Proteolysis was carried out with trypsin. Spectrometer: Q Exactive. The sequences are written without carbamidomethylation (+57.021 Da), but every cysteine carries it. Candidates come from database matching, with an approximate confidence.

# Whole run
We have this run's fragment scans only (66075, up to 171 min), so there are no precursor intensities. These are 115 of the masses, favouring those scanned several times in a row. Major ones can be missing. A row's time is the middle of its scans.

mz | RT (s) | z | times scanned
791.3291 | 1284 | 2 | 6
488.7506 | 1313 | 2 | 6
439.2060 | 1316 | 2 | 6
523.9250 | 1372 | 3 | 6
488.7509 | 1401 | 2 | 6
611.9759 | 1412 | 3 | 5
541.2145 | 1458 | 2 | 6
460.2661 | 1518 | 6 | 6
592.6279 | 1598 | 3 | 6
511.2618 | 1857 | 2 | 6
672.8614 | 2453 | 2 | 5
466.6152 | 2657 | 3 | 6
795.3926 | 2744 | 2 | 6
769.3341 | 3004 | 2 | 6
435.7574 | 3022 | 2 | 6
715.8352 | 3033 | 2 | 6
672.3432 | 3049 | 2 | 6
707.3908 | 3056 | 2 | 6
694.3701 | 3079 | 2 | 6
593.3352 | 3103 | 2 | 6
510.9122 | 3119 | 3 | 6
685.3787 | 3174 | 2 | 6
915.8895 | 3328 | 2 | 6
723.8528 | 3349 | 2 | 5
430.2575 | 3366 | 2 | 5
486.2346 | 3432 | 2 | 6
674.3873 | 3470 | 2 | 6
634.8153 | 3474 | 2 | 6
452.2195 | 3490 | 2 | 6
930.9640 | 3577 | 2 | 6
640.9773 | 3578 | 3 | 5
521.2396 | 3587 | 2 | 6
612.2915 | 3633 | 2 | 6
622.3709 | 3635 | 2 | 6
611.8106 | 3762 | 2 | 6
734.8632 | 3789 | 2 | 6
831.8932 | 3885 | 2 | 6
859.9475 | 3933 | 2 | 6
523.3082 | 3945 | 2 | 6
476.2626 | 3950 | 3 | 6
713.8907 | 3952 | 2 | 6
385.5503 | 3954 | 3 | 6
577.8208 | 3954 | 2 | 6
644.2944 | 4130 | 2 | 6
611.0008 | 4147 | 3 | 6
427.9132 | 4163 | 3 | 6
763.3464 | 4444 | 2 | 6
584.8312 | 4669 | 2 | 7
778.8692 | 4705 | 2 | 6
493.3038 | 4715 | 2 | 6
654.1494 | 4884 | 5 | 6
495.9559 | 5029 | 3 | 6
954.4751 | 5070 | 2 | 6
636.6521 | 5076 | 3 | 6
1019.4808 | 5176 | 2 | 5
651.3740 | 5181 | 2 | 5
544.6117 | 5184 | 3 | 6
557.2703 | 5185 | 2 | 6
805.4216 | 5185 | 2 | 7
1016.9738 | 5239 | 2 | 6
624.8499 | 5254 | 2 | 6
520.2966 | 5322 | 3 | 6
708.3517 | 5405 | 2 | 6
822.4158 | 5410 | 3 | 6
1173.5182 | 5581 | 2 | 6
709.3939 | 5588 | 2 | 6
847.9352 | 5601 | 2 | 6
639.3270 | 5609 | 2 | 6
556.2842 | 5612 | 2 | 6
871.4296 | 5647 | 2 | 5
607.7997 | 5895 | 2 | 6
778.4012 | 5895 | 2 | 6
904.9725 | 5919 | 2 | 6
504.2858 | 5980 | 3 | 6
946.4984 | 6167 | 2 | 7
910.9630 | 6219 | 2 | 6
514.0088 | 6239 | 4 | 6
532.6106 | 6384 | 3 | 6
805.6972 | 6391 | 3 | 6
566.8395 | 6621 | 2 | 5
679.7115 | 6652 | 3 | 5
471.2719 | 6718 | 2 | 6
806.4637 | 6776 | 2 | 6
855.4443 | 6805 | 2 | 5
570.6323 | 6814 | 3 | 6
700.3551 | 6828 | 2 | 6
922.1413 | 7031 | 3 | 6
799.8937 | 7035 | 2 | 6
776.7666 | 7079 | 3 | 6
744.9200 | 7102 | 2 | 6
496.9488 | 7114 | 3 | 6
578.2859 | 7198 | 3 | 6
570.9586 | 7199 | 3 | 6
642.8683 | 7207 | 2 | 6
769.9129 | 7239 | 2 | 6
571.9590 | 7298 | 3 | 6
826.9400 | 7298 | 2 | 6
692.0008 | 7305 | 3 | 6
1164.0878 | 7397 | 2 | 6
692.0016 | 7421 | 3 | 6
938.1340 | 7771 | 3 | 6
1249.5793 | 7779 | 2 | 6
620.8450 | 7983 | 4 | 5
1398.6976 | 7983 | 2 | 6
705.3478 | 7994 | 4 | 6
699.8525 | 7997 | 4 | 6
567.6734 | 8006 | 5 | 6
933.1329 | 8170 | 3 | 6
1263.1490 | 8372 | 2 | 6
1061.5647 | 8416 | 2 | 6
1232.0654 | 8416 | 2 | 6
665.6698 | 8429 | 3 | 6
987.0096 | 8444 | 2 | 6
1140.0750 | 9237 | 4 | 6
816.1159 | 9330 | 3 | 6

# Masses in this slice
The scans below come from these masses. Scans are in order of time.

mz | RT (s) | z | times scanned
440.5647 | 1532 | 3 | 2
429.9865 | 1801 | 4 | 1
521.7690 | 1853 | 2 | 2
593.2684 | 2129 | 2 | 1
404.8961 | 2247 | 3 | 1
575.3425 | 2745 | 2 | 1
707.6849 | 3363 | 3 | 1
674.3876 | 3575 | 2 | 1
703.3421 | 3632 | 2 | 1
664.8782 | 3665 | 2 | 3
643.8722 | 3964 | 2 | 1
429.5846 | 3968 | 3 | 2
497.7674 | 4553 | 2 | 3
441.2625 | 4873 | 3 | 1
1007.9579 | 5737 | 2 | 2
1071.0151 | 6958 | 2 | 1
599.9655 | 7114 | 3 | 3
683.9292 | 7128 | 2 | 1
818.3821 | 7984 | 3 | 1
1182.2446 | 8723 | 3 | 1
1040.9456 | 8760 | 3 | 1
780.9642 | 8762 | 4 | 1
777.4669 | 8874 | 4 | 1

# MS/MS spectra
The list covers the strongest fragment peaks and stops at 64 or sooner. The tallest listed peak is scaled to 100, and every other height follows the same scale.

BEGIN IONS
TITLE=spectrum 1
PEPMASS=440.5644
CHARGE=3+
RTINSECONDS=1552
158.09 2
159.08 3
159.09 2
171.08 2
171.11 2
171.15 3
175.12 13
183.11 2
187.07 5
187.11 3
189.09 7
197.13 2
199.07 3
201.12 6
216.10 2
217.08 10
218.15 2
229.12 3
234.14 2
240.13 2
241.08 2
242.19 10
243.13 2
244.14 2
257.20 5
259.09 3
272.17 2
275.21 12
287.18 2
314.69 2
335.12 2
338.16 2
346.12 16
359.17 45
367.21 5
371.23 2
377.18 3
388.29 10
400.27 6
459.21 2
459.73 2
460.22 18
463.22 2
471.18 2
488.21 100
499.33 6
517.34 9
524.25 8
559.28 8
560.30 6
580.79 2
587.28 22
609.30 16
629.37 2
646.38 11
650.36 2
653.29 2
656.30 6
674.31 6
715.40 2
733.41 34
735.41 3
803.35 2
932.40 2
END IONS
Plausible peptides: {"RSDEVSQ(+0.98)ELKK": "99%"}
Ions assigned:
  187.11 internal-VS
  189.09 internal-SQ(+0.98)-CO
  199.07 internal-SQ(+0.98)-H2O
  201.12 internal-EV-CO
  217.08 internal-SQ(+0.98)
  229.12 internal-EV
  241.08 internal-Q(+0.98)E-H2O
  242.19 internal-LK
  243.13 internal-EL
  244.14 b_2
  257.20 y_2-H2O
  259.09 internal-Q(+0.98)E
  275.21 y_2
  314.69 y_5-H2O^2
  346.12 internal-SQ(+0.98)E
  359.17 b_3
  367.21 y_6^2
  371.23 internal-ELK
  388.29 y_3
  459.21 internal-SQ(+0.98)EL
  460.22 a_4
  471.18 b_4-NH3
  488.21 b_4
  499.33 y_4-H2O
  517.34 y_4
  559.28 a_5
  587.28 b_5
  646.38 y_5
  656.30 b_6-H2O
  674.31 b_6
  715.40 y_6-H2O
  733.41 y_6
  803.35 b_7
  932.40 b_8

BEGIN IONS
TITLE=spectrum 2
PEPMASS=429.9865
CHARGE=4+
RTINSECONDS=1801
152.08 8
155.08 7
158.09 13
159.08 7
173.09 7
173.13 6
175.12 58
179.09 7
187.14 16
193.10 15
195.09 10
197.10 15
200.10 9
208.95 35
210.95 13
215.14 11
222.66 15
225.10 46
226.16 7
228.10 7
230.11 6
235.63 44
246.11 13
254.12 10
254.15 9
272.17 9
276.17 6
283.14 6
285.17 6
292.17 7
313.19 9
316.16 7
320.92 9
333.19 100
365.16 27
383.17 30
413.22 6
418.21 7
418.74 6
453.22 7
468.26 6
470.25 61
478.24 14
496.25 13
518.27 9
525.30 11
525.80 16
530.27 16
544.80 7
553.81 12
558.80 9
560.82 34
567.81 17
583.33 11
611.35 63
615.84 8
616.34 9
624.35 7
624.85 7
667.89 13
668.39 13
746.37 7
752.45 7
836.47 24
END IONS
Plausible peptides: {"HSATLSAGRPGVLHGTR": "99%"}
Ions assigned:
  155.08 internal-PG
  158.09 y_1-NH3
  159.08 internal-SA
  173.09 internal-AT
  175.12 y_1
  187.14 internal-TL-CO
  197.10 a_2
  215.14 internal-TL
  225.10 b_2
  235.63 y_4^2
  254.15 internal-PGV
  276.17 y_2
  285.17 internal-AGR
  292.17 y_5^2
  316.16 y_3-NH3
  333.19 y_3
  418.74 y_8^2
  453.22 y_4-NH3
  470.25 y_4
  518.27 b_11^2
  525.30 y_10^2
  558.80 b_12-H2O^2
  560.82 y_11^2
  567.81 b_12^2
  583.33 y_5
  624.35 b_13^2
  624.85 b_13^2 iso1
  836.47 y_8

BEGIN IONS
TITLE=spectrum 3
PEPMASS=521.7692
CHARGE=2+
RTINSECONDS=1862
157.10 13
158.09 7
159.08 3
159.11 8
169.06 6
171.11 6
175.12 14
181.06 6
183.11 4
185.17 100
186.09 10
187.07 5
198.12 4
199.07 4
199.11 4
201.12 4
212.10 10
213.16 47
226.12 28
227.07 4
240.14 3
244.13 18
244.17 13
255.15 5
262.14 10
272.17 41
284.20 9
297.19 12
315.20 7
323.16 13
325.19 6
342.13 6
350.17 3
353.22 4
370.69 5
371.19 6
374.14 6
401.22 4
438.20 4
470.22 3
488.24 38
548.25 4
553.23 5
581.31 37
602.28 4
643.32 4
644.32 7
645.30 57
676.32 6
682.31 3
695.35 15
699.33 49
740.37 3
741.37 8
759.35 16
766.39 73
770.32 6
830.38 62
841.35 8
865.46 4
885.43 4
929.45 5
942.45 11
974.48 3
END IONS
Plausible peptides: {"LVANPM(+15.99)EPR": "99%"}
Ions assigned:
  158.09 y_1-NH3
  171.11 internal-VA
  175.12 y_1
  185.17 a_2
  186.09 internal-AN
  212.10 internal-NP
  213.16 b_2
  255.15 y_2-NH3
  272.17 y_2
  284.20 b_3
  323.16 y_5^2
  374.14 internal-PM(+15.99)E
  401.22 y_3
  548.25 y_4
  581.31 y_5-CH4SO
  645.30 y_5
  695.35 y_6-CH4SO
  759.35 y_6
  766.39 y_7-CH4SO
  830.38 y_7
  865.46 y_8-CH4SO
  929.45 y_8

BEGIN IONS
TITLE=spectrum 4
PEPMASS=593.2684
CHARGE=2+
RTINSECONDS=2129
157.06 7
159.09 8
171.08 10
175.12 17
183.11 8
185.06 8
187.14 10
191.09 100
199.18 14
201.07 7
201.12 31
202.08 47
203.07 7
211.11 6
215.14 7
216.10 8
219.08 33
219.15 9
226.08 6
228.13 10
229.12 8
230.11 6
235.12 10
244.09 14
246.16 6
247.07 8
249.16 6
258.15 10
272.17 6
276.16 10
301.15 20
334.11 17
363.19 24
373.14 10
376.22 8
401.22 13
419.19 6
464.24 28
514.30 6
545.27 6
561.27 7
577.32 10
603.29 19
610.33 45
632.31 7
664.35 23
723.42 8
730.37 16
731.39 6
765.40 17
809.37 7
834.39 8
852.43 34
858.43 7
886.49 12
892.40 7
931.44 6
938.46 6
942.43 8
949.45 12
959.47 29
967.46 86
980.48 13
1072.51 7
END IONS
Plausible peptides: {"SMDSTSLTSEK": "99%"}
Ions assigned:
  183.11 internal-SL-H2O
  185.06 internal-DS-H2O
  187.14 internal-LT-CO
  191.09 a_2
  201.07 b_2-H2O
  201.12 internal-SL
  203.07 internal-DS
  215.14 internal-LT
  219.08 b_2
  247.07 internal-MD
  258.15 y_2-H2O
  276.16 y_2
  334.11 b_3
  363.19 y_3
  464.24 y_4
  577.32 y_5
  664.35 y_6
  765.40 y_7
  852.43 y_8
  949.45 y_9-H2O
  967.46 y_9

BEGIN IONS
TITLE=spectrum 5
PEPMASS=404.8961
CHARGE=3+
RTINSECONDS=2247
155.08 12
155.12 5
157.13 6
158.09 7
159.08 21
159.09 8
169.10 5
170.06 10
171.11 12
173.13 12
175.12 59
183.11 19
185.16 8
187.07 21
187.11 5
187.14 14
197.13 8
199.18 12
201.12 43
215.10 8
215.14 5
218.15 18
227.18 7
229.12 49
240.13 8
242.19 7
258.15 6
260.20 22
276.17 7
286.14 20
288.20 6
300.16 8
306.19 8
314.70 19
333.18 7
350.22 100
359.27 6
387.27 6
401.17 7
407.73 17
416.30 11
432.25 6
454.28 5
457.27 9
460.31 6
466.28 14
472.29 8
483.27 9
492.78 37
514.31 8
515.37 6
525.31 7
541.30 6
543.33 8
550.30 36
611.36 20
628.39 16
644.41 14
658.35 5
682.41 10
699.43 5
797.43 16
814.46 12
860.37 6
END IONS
Plausible peptides: {"IDAVDAPTVRR": "99%"}
Ions assigned:
  158.09 y_1-NH3
  159.08 internal-DA-CO
  169.10 internal-AP
  171.11 internal-AV
  175.12 y_1
  187.07 internal-DA
  187.11 internal-VD-CO
  201.12 a_2
  215.10 internal-VD
  229.12 b_2
  286.14 internal-DAV
  300.16 b_3
  306.19 y_5-NH3^2
  314.70 y_5^2
  350.22 y_6^2
  401.17 internal-DAVD
  407.73 y_7^2
  454.28 internal-PTVR
  457.27 y_8^2
  492.78 y_9^2
  514.31 y_4-NH3
  541.30 y_10-H2O^2
  550.30 y_10^2
  611.36 y_5-NH3
  628.39 y_5
  699.43 y_6
  797.43 y_7-NH3
  814.46 y_7

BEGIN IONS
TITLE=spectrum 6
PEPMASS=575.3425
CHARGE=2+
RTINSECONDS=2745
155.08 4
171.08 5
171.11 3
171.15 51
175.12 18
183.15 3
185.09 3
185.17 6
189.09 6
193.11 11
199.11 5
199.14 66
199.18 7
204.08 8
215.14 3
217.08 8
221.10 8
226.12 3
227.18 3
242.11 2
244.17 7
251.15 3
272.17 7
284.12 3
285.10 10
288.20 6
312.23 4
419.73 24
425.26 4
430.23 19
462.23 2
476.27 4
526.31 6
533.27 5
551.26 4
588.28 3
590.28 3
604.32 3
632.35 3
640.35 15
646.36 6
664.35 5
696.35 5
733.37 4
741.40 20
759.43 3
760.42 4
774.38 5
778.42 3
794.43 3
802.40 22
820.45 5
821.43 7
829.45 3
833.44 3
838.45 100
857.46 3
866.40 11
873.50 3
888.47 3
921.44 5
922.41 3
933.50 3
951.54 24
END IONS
Plausible peptides: {"VVLPTNTHLR": "99%"}
Ions assigned:
  171.11 internal-PT-CO
  171.15 a_2
  175.12 y_1
  199.11 internal-PT
  199.14 b_2
  251.15 internal-HL
  288.20 y_2
  312.23 b_3
  419.73 y_7^2
  425.26 y_3
  476.27 y_8^2
  526.31 y_4
  551.26 internal-PTNTH
  640.35 y_5
  664.35 internal-PTNTHL
  741.40 y_6
  820.45 y_7-H2O
  821.43 y_7-NH3
  838.45 y_7
  951.54 y_8

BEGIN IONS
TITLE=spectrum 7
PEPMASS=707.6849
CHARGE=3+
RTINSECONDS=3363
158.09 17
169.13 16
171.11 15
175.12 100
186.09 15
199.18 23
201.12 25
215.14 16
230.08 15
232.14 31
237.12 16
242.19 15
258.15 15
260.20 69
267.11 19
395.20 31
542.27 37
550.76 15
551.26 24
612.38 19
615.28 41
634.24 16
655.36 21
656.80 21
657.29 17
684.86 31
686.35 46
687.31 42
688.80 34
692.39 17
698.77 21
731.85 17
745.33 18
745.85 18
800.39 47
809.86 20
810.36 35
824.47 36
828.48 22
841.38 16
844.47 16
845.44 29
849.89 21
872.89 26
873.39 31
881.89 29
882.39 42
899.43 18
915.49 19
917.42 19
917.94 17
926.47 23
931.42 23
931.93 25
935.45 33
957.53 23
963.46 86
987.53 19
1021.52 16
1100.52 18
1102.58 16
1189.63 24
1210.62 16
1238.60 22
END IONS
Plausible peptides: no peptide assigned

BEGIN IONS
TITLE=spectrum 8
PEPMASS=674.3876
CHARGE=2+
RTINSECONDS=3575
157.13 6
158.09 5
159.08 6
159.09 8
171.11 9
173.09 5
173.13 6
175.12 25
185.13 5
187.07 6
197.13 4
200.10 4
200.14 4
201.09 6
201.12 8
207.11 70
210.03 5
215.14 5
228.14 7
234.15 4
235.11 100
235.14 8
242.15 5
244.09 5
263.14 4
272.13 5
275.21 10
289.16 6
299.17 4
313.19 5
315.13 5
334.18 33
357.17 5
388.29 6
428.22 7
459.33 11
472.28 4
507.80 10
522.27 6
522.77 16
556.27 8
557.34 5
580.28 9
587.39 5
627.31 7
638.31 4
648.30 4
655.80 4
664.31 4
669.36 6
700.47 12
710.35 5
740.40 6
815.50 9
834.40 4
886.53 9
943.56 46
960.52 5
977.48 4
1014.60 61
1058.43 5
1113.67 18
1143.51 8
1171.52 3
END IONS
Plausible peptides: {"AYVAGADLQALKK": "99%"}
Ions assigned:
  157.13 internal-AL-CO
  159.08 internal-AD-CO
  171.11 internal-VA
  185.13 internal-AL
  187.07 internal-AD
  200.10 internal-QA
  207.11 a_2
  228.14 internal-VAG
  235.11 b_2
  235.14 internal-YV-CO
  242.15 internal-LQ
  244.09 internal-GAD
  263.14 internal-YV
  275.21 y_2
  299.17 internal-VAGA
  313.19 internal-LQA
  315.13 internal-AGAD
  334.18 b_3
  357.17 internal-DLQ
  388.29 y_3
  428.22 internal-ADLQ
  459.33 y_4
  472.28 y_9^2
  507.80 y_10^2
  587.39 y_5
  648.30 b_7
  700.47 y_6
  815.50 y_7
  886.53 y_8
  943.56 y_9
  1014.60 y_10
  1113.67 y_11

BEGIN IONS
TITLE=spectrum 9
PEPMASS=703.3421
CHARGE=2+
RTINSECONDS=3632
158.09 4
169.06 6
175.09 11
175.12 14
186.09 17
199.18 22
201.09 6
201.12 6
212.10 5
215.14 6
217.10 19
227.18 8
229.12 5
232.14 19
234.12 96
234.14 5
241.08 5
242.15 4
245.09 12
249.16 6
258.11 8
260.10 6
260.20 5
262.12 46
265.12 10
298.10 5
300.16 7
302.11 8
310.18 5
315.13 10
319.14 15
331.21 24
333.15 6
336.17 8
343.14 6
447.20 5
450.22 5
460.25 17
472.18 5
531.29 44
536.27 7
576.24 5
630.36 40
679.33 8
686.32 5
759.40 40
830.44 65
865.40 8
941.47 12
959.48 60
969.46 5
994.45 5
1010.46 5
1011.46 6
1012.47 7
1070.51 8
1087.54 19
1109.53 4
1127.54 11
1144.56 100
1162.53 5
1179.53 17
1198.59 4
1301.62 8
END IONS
Plausible peptides: {"NFGQEAEVAEVGR": "99%"}
Ions assigned:
  158.09 y_1-NH3
  175.12 y_1
  186.09 internal-GQ
  201.09 internal-EA
  201.12 internal-EV-CO
  229.12 internal-EV
  232.14 y_2
  234.12 a_2
  245.09 b_2-NH3
  258.11 internal-QE
  262.12 b_2
  300.16 internal-AEV
  302.11 b_3-NH3
  315.13 internal-GQE
  319.14 b_3
  331.21 y_3
  333.15 internal-FGQ
  447.20 b_4
  460.25 y_4
  531.29 y_5
  576.24 b_5
  630.36 y_6
  759.40 y_7
  830.44 y_8
  941.47 y_9-H2O
  959.48 y_9
  1070.51 y_10-NH3
  1087.54 y_10
  1127.54 y_11-NH3
  1144.56 y_11

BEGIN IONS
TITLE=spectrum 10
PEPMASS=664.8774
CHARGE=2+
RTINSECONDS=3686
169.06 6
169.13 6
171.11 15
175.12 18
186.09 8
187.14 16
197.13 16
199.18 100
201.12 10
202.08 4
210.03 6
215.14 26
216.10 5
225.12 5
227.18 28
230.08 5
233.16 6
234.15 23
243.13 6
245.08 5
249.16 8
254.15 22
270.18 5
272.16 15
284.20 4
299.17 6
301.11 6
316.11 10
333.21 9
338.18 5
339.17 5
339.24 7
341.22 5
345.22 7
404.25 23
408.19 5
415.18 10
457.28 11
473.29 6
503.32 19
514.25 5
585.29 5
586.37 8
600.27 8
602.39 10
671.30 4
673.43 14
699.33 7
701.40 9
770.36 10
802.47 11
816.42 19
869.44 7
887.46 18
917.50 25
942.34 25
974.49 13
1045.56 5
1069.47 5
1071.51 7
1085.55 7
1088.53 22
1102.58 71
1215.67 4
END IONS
Plausible peptides: {"IIGQDEAVVAVSK": "99%"}
Ions assigned:
  171.11 internal-IG
  186.09 internal-GQ
  199.18 a_2
  227.18 b_2
  234.15 y_2
  245.08 internal-DE
  270.18 internal-AVV
  284.20 b_3
  299.17 internal-IGQ
  301.11 internal-GQD
  316.11 internal-DEA
  333.21 y_3
  341.22 internal-AVVA
  404.25 y_4
  415.18 internal-DEAV
  503.32 y_5
  602.39 y_6
  673.43 y_7
  802.47 y_8
  917.50 y_9
  1045.56 y_10
  1085.55 y_11-NH3
  1102.58 y_11
  1215.67 y_12

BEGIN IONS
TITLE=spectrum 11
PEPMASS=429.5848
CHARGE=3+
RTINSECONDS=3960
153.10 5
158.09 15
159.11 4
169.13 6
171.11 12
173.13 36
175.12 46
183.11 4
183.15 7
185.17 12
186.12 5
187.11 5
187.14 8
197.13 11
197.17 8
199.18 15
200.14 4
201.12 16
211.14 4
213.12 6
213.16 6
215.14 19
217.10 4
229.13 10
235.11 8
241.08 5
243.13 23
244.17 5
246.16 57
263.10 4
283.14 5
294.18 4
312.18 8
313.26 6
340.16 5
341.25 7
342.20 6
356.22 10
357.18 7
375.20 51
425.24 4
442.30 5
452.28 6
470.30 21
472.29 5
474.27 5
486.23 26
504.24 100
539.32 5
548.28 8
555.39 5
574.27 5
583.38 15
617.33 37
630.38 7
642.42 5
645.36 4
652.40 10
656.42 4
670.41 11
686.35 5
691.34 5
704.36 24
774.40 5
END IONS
Plausible peptides: {"KVLELSLEEAR": "99%"}
Ions assigned:
  158.09 y_1-NH3
  173.13 internal-LS-CO
  175.12 y_1
  183.11 internal-LS-H2O
  185.17 internal-VL-CO
  201.12 internal-LS
  211.14 b_2-NH3
  213.16 internal-VL
  215.14 internal-LE-CO
  229.13 y_2-NH3
  243.13 internal-LE
  246.16 y_2
  313.26 a_3
  341.25 b_3
  342.20 internal-VLE
  356.22 internal-LEL
  375.20 y_3
  442.30 a_4
  452.28 b_4-H2O
  470.30 b_4
  486.23 y_4-H2O
  504.24 y_4
  555.39 a_5
  583.38 b_5
  617.33 y_5
  642.42 a_6
  652.40 b_6-H2O
  670.41 b_6
  686.35 y_6-H2O
  704.36 y_6

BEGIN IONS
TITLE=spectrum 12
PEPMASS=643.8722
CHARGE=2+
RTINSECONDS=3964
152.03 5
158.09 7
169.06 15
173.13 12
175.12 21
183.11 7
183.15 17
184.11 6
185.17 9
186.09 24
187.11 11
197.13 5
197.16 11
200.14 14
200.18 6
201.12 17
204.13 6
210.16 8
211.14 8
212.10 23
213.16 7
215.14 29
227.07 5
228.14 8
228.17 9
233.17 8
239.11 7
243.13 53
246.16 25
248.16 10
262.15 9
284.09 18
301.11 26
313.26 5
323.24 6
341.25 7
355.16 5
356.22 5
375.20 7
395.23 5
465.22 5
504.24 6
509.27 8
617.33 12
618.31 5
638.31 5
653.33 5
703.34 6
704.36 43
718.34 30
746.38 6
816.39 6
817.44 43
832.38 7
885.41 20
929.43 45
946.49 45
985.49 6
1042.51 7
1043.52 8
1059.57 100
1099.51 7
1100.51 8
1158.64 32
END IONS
The same neutral mass as scan 11, in a different charge state and at about the same time. The peaks in common include that scan's b_3, y_1, y_2, y_3, y_4, y_5 and y_6.
Plausible peptides: {"KVLELSLEEAR": "99%"}
Ions assigned:
  158.09 y_1-NH3
  173.13 internal-LS-CO
  175.12 y_1
  183.11 internal-LS-H2O
  185.17 internal-VL-CO
  200.18 a_2
  201.12 internal-LS
  210.16 b_2-H2O
  211.14 b_2-NH3
  213.16 internal-VL
  215.14 internal-LE-CO
  228.17 b_2
  243.13 internal-LE
  246.16 y_2
  313.26 a_3
  323.24 b_3-H2O
  341.25 b_3
  356.22 internal-LEL
  375.20 y_3
  504.24 y_4
  617.33 y_5
  704.36 y_6
  817.44 y_7
  946.49 y_8
  1059.57 y_9
  1158.64 y_10

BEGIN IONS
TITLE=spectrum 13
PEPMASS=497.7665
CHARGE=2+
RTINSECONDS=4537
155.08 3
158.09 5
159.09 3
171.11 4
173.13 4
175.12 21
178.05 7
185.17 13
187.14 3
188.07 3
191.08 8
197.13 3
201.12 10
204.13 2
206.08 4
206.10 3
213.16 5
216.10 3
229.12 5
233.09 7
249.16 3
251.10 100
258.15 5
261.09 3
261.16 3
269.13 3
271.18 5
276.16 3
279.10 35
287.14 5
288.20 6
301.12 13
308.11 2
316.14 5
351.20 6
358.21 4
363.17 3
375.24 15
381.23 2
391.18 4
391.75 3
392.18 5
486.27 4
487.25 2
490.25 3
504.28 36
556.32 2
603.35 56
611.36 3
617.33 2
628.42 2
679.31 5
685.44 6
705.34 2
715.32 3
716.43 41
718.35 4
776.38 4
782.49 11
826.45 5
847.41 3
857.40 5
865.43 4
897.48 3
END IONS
Plausible peptides: {"DYLVESLR": "98%"}
Ions assigned:
  158.09 y_1-NH3
  173.13 internal-SL-CO
  175.12 y_1
  185.17 internal-LV-CO
  201.12 internal-SL
  213.16 internal-LV
  229.12 internal-VE
  251.10 a_2
  261.09 b_2-H2O
  271.18 y_2-NH3
  279.10 b_2
  288.20 y_2
  358.21 y_3-NH3
  375.24 y_3
  392.18 b_3
  486.27 y_4-H2O
  487.25 y_4-NH3
  504.28 y_4
  603.35 y_5
  716.43 y_6

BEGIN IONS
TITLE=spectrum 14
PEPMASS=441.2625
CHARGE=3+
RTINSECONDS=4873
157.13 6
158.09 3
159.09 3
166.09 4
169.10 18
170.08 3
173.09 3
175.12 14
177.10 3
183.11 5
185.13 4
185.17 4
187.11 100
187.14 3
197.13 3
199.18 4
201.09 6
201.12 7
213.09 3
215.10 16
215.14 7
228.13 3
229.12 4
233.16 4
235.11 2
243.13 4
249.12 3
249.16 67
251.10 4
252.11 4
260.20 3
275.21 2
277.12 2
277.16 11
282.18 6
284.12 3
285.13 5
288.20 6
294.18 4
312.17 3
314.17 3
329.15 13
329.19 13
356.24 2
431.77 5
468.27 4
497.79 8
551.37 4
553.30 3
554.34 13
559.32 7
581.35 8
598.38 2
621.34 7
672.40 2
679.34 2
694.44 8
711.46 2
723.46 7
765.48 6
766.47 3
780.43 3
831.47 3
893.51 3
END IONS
Plausible peptides: {"DVLDPALLRPGR": "99%"}
Ions assigned:
  157.13 internal-AL-CO
  158.09 y_1-NH3
  169.10 internal-PA
  175.12 y_1
  185.13 internal-AL
  187.11 a_2
  201.12 internal-LD-CO
  213.09 internal-DP
  215.10 b_2
  229.12 internal-LD
  282.18 internal-PAL
  284.12 internal-DPA
  329.19 y_3
  356.24 y_6^2
  431.77 y_8-NH3^2
  468.27 y_4-NH3
  497.79 y_9^2
  551.37 internal-PALLR
  554.34 y_10^2
  581.35 y_5-NH3
  598.38 y_5
  694.44 y_6-NH3
  711.46 y_6

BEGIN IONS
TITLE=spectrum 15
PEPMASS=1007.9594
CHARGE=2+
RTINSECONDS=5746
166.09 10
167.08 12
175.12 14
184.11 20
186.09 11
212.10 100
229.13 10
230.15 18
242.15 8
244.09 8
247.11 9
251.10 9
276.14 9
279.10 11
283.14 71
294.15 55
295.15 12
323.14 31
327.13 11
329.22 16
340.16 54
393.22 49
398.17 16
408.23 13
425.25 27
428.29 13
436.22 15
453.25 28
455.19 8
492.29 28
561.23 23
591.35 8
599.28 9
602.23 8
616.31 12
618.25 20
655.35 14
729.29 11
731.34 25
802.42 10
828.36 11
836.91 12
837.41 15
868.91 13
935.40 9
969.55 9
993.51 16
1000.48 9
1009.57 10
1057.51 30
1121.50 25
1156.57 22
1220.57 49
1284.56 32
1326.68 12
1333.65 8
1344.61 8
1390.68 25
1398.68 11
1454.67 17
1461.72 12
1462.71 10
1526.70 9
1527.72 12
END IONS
Plausible peptides: {"YDPNAGIYGMDFYVIM(+15.99)K with an M+2 precursor": "45%"}
Ions assigned:
  230.15 y_2-CH4SO
  251.10 a_2
  276.14 y_2-H2O
  279.10 b_2
  294.15 y_2
  561.23 b_5
  618.25 b_6
  731.34 b_7

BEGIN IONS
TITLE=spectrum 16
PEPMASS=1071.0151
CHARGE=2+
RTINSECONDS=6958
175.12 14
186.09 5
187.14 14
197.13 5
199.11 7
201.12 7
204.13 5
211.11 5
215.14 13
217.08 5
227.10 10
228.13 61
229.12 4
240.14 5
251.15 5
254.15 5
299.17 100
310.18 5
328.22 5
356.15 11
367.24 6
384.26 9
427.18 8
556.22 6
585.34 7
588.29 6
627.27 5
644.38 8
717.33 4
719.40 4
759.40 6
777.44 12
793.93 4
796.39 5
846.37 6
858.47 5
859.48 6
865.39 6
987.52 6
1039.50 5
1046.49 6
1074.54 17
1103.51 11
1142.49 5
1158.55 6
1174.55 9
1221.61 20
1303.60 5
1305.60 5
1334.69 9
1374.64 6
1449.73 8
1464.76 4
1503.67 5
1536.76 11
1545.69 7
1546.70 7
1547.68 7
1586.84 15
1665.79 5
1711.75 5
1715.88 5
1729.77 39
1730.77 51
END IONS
Plausible peptides: unidentified

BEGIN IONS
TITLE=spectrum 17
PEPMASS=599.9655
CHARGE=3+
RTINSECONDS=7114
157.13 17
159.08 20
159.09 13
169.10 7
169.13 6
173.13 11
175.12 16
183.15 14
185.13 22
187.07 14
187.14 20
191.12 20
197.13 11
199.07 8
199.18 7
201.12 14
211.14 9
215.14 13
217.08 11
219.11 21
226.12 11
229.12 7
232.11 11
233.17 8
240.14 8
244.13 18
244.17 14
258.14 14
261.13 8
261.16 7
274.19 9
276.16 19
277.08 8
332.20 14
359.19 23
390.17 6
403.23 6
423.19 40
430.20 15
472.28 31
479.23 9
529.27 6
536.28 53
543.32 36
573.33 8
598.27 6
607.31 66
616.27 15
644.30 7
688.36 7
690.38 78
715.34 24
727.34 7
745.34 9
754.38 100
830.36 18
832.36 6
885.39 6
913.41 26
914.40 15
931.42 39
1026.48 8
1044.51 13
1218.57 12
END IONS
Plausible peptides: no confident match

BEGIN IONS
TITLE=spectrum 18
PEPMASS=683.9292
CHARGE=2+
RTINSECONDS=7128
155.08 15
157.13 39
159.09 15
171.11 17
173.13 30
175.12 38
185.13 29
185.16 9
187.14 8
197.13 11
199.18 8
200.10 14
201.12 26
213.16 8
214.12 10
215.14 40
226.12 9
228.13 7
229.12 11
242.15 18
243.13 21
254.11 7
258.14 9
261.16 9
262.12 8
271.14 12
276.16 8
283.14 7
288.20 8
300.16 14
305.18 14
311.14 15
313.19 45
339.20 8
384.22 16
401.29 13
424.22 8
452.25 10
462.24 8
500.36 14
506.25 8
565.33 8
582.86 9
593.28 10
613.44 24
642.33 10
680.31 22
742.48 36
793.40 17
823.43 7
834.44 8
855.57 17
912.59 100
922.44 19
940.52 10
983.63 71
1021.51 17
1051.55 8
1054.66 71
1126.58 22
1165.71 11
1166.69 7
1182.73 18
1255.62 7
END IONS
Plausible peptides: {"ALQAAGLEIVLIR": "99%"}
Ions assigned:
  157.13 a_2
  171.11 internal-GL
  175.12 y_1
  185.13 b_2
  185.16 internal-IV-CO
  200.10 internal-QA
  213.16 internal-IV
  215.14 internal-LE-CO
  242.15 internal-LQ
  243.13 internal-LE
  271.14 internal-QAA
  288.20 y_2
  300.16 internal-GLE
  313.19 b_3
  384.22 b_4
  401.29 y_3
  500.36 y_4
  582.86 y_11-H2O^2
  613.44 y_5
  742.48 y_6
  855.57 y_7
  912.59 y_8
  983.63 y_9
  1054.66 y_10

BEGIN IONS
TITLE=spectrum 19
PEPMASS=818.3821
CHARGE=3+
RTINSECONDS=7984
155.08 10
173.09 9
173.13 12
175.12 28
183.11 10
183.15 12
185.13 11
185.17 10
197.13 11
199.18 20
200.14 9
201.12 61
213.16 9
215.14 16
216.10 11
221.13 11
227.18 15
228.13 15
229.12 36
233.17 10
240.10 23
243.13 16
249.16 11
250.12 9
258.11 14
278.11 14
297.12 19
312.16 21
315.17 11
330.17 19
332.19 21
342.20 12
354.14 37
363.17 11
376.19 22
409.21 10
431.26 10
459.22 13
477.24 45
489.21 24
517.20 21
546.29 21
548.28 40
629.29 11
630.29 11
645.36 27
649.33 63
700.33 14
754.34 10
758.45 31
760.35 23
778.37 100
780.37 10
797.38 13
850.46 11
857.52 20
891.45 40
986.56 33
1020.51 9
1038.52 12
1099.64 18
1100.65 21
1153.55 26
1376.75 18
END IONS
Plausible peptides: unidentified

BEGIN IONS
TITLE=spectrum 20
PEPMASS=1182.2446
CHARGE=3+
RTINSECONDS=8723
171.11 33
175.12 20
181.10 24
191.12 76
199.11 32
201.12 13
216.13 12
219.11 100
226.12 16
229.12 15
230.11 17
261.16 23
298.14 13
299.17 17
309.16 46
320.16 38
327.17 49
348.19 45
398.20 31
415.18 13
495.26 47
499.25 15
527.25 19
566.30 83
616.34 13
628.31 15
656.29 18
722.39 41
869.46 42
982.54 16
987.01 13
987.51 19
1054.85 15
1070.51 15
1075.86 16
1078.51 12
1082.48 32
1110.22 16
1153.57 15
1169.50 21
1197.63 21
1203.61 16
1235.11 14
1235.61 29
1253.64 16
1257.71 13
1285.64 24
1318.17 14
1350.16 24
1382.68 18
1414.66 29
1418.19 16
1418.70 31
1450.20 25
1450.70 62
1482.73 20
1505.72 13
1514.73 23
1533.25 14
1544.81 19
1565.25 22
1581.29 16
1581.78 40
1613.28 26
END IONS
Plausible peptides: unidentified

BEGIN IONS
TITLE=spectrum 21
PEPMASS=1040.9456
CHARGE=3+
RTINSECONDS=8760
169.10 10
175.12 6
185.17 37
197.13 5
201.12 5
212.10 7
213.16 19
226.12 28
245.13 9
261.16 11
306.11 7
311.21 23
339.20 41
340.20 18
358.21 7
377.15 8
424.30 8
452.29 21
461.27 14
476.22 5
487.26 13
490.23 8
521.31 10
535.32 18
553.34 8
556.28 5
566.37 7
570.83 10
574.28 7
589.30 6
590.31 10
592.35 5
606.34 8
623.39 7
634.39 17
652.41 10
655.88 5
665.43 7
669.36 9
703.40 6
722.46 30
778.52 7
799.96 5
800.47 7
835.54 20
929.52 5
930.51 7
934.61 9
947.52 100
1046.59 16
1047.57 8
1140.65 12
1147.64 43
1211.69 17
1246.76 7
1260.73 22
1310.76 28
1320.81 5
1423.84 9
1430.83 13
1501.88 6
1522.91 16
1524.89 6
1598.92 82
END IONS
Plausible peptides: {"VIPNKLLGVLSM(+15.99)AAVPAGLITVPFIESINK": "99%"}
Ions assigned:
  169.10 internal-PA
  185.17 a_2
  197.13 internal-VP
  201.12 internal-LS
  212.10 internal-PN
  213.16 b_2
  226.12 internal-PAG
  245.13 internal-PF
  261.16 y_2
  306.11 internal-SM(+15.99)A
  339.20 internal-AAVP
  340.20 internal-PNK
  358.21 internal-PFI
  377.15 internal-SM(+15.99)AA
  452.29 internal-PAGLI
  461.27 y_4
  487.26 internal-PFIE
  535.32 b_5-NH3
  553.34 internal-PAGLIT
  566.37 internal-PNKLL
  590.31 y_5
  623.39 internal-PNKLLG
  665.43 b_6
  703.40 y_6
  778.52 b_7
  799.96 y_15^2
  835.54 b_8
  929.52 y_8-H2O
  930.51 y_8-NH3
  934.61 b_9
  947.52 y_8
  1046.59 y_9
  1147.64 y_10
  1260.73 y_11
  1423.84 b_14
  1430.83 y_13
  1501.88 y_14
  1522.91 b_15
  1598.92 y_15

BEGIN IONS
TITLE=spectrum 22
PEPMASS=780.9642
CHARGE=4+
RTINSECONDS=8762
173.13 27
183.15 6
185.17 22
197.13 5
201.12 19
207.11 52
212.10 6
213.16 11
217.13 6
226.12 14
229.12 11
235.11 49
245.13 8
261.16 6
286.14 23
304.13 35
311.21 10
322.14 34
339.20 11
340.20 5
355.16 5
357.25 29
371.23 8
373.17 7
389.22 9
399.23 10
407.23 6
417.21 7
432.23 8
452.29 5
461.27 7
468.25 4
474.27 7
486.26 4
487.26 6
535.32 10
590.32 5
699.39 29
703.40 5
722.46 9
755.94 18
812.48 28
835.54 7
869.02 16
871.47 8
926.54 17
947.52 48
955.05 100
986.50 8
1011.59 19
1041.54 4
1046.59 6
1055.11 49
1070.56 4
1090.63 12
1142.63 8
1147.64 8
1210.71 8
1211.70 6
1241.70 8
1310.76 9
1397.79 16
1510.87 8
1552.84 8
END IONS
Same neutral mass as scan 21, at another charge and at about the same time. The peaks in common include that scan's b_8, y_2, y_4, y_5, y_6, y_8, y_9 and y_10.
Plausible peptides: {"VIPNKLLGVLSM(+15.99)AAVPAGLITVPFIESINK": "90%"}
Ions assigned:
  185.17 a_2
  213.16 b_2
  261.16 y_2
  407.23 b_4-NH3
  461.27 y_4
  474.27 y_8^2
  535.32 b_5-NH3
  590.32 y_5
  703.40 y_6
  835.54 b_8
  947.52 y_8
  1046.59 y_9
  1147.64 y_10
  1397.79 y_27-NH3^2

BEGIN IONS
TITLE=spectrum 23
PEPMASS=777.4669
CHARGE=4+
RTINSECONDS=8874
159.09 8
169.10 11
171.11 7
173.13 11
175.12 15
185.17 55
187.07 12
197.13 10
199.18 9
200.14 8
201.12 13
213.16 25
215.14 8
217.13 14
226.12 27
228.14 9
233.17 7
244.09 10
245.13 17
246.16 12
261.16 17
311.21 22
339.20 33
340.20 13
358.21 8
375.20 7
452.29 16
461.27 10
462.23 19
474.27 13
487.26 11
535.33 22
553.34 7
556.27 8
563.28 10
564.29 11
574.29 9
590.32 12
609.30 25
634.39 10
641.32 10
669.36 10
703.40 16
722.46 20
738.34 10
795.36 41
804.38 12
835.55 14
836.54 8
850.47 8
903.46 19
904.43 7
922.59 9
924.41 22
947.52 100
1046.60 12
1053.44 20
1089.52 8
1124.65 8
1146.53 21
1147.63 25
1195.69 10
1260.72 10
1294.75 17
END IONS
Plausible peptides: {"VIPNKLLGVLSMAAVPAGLITVPFIESINK with an M+2 precursor": "80%", "VIPN(+0.98)KLLGVLSMAAVPAGLITVPFIESINK with an M+1 precursor": "10%"}
The extra dalton could be deamidation or an isotope peak.
Ions assigned for the leading candidate:
  185.17 a_2
  213.16 b_2
  226.12 internal-PAG
  261.16 y_2
  339.20 internal-AAVP
  340.20 internal-PNK
  358.21 internal-PFI
  452.29 internal-PAGLI
  461.27 y_4
  474.27 y_8^2
  487.26 internal-PFIE
  535.33 b_5-NH3
  553.34 internal-PAGLIT
  574.29 internal-PFIES
  590.32 y_5
  703.40 y_6
  835.55 b_8
  850.47 y_7
  947.52 y_8
  1046.60 y_9
  1147.63 y_10
  1260.72 y_11

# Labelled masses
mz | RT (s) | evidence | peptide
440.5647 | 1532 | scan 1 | RSDEVSQ(+0.98)ELKK
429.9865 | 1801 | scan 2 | HSATLSAGRPGVLHGTR
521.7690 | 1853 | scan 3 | LVANPM(+15.99)EPR
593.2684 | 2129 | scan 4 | SMDSTSLTSEK
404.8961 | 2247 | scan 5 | IDAVDAPTVRR
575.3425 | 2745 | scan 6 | VVLPTNTHLR
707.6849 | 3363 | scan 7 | not assigned
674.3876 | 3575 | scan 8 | AYVAGADLQALKK
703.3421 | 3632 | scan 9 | NFGQEAEVAEVGR
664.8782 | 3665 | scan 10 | IIGQDEAVVAVSK
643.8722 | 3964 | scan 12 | KVLELSLEEAR
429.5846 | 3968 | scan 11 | KVLELSLEEAR
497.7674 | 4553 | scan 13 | DYLVESLR
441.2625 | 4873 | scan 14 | DVLDPALLRPGR
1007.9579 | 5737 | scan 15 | YDPNAGIYGMDFYVIM(+15.99)K with an M+2 precursor (only a guess)
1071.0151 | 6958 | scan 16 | not assigned
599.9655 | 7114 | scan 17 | not assigned
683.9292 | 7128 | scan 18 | ALQAAGLEIVLIR
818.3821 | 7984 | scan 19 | not assigned
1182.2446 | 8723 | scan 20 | not assigned
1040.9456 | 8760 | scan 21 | VIPNKLLGVLSM(+15.99)AAVPAGLITVPFIESINK
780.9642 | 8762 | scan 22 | VIPNKLLGVLSM(+15.99)AAVPAGLITVPFIESINK
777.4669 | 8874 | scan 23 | VIPNKLLGVLSMAAVPAGLITVPFIESINK with an M+2 precursor (uncertain)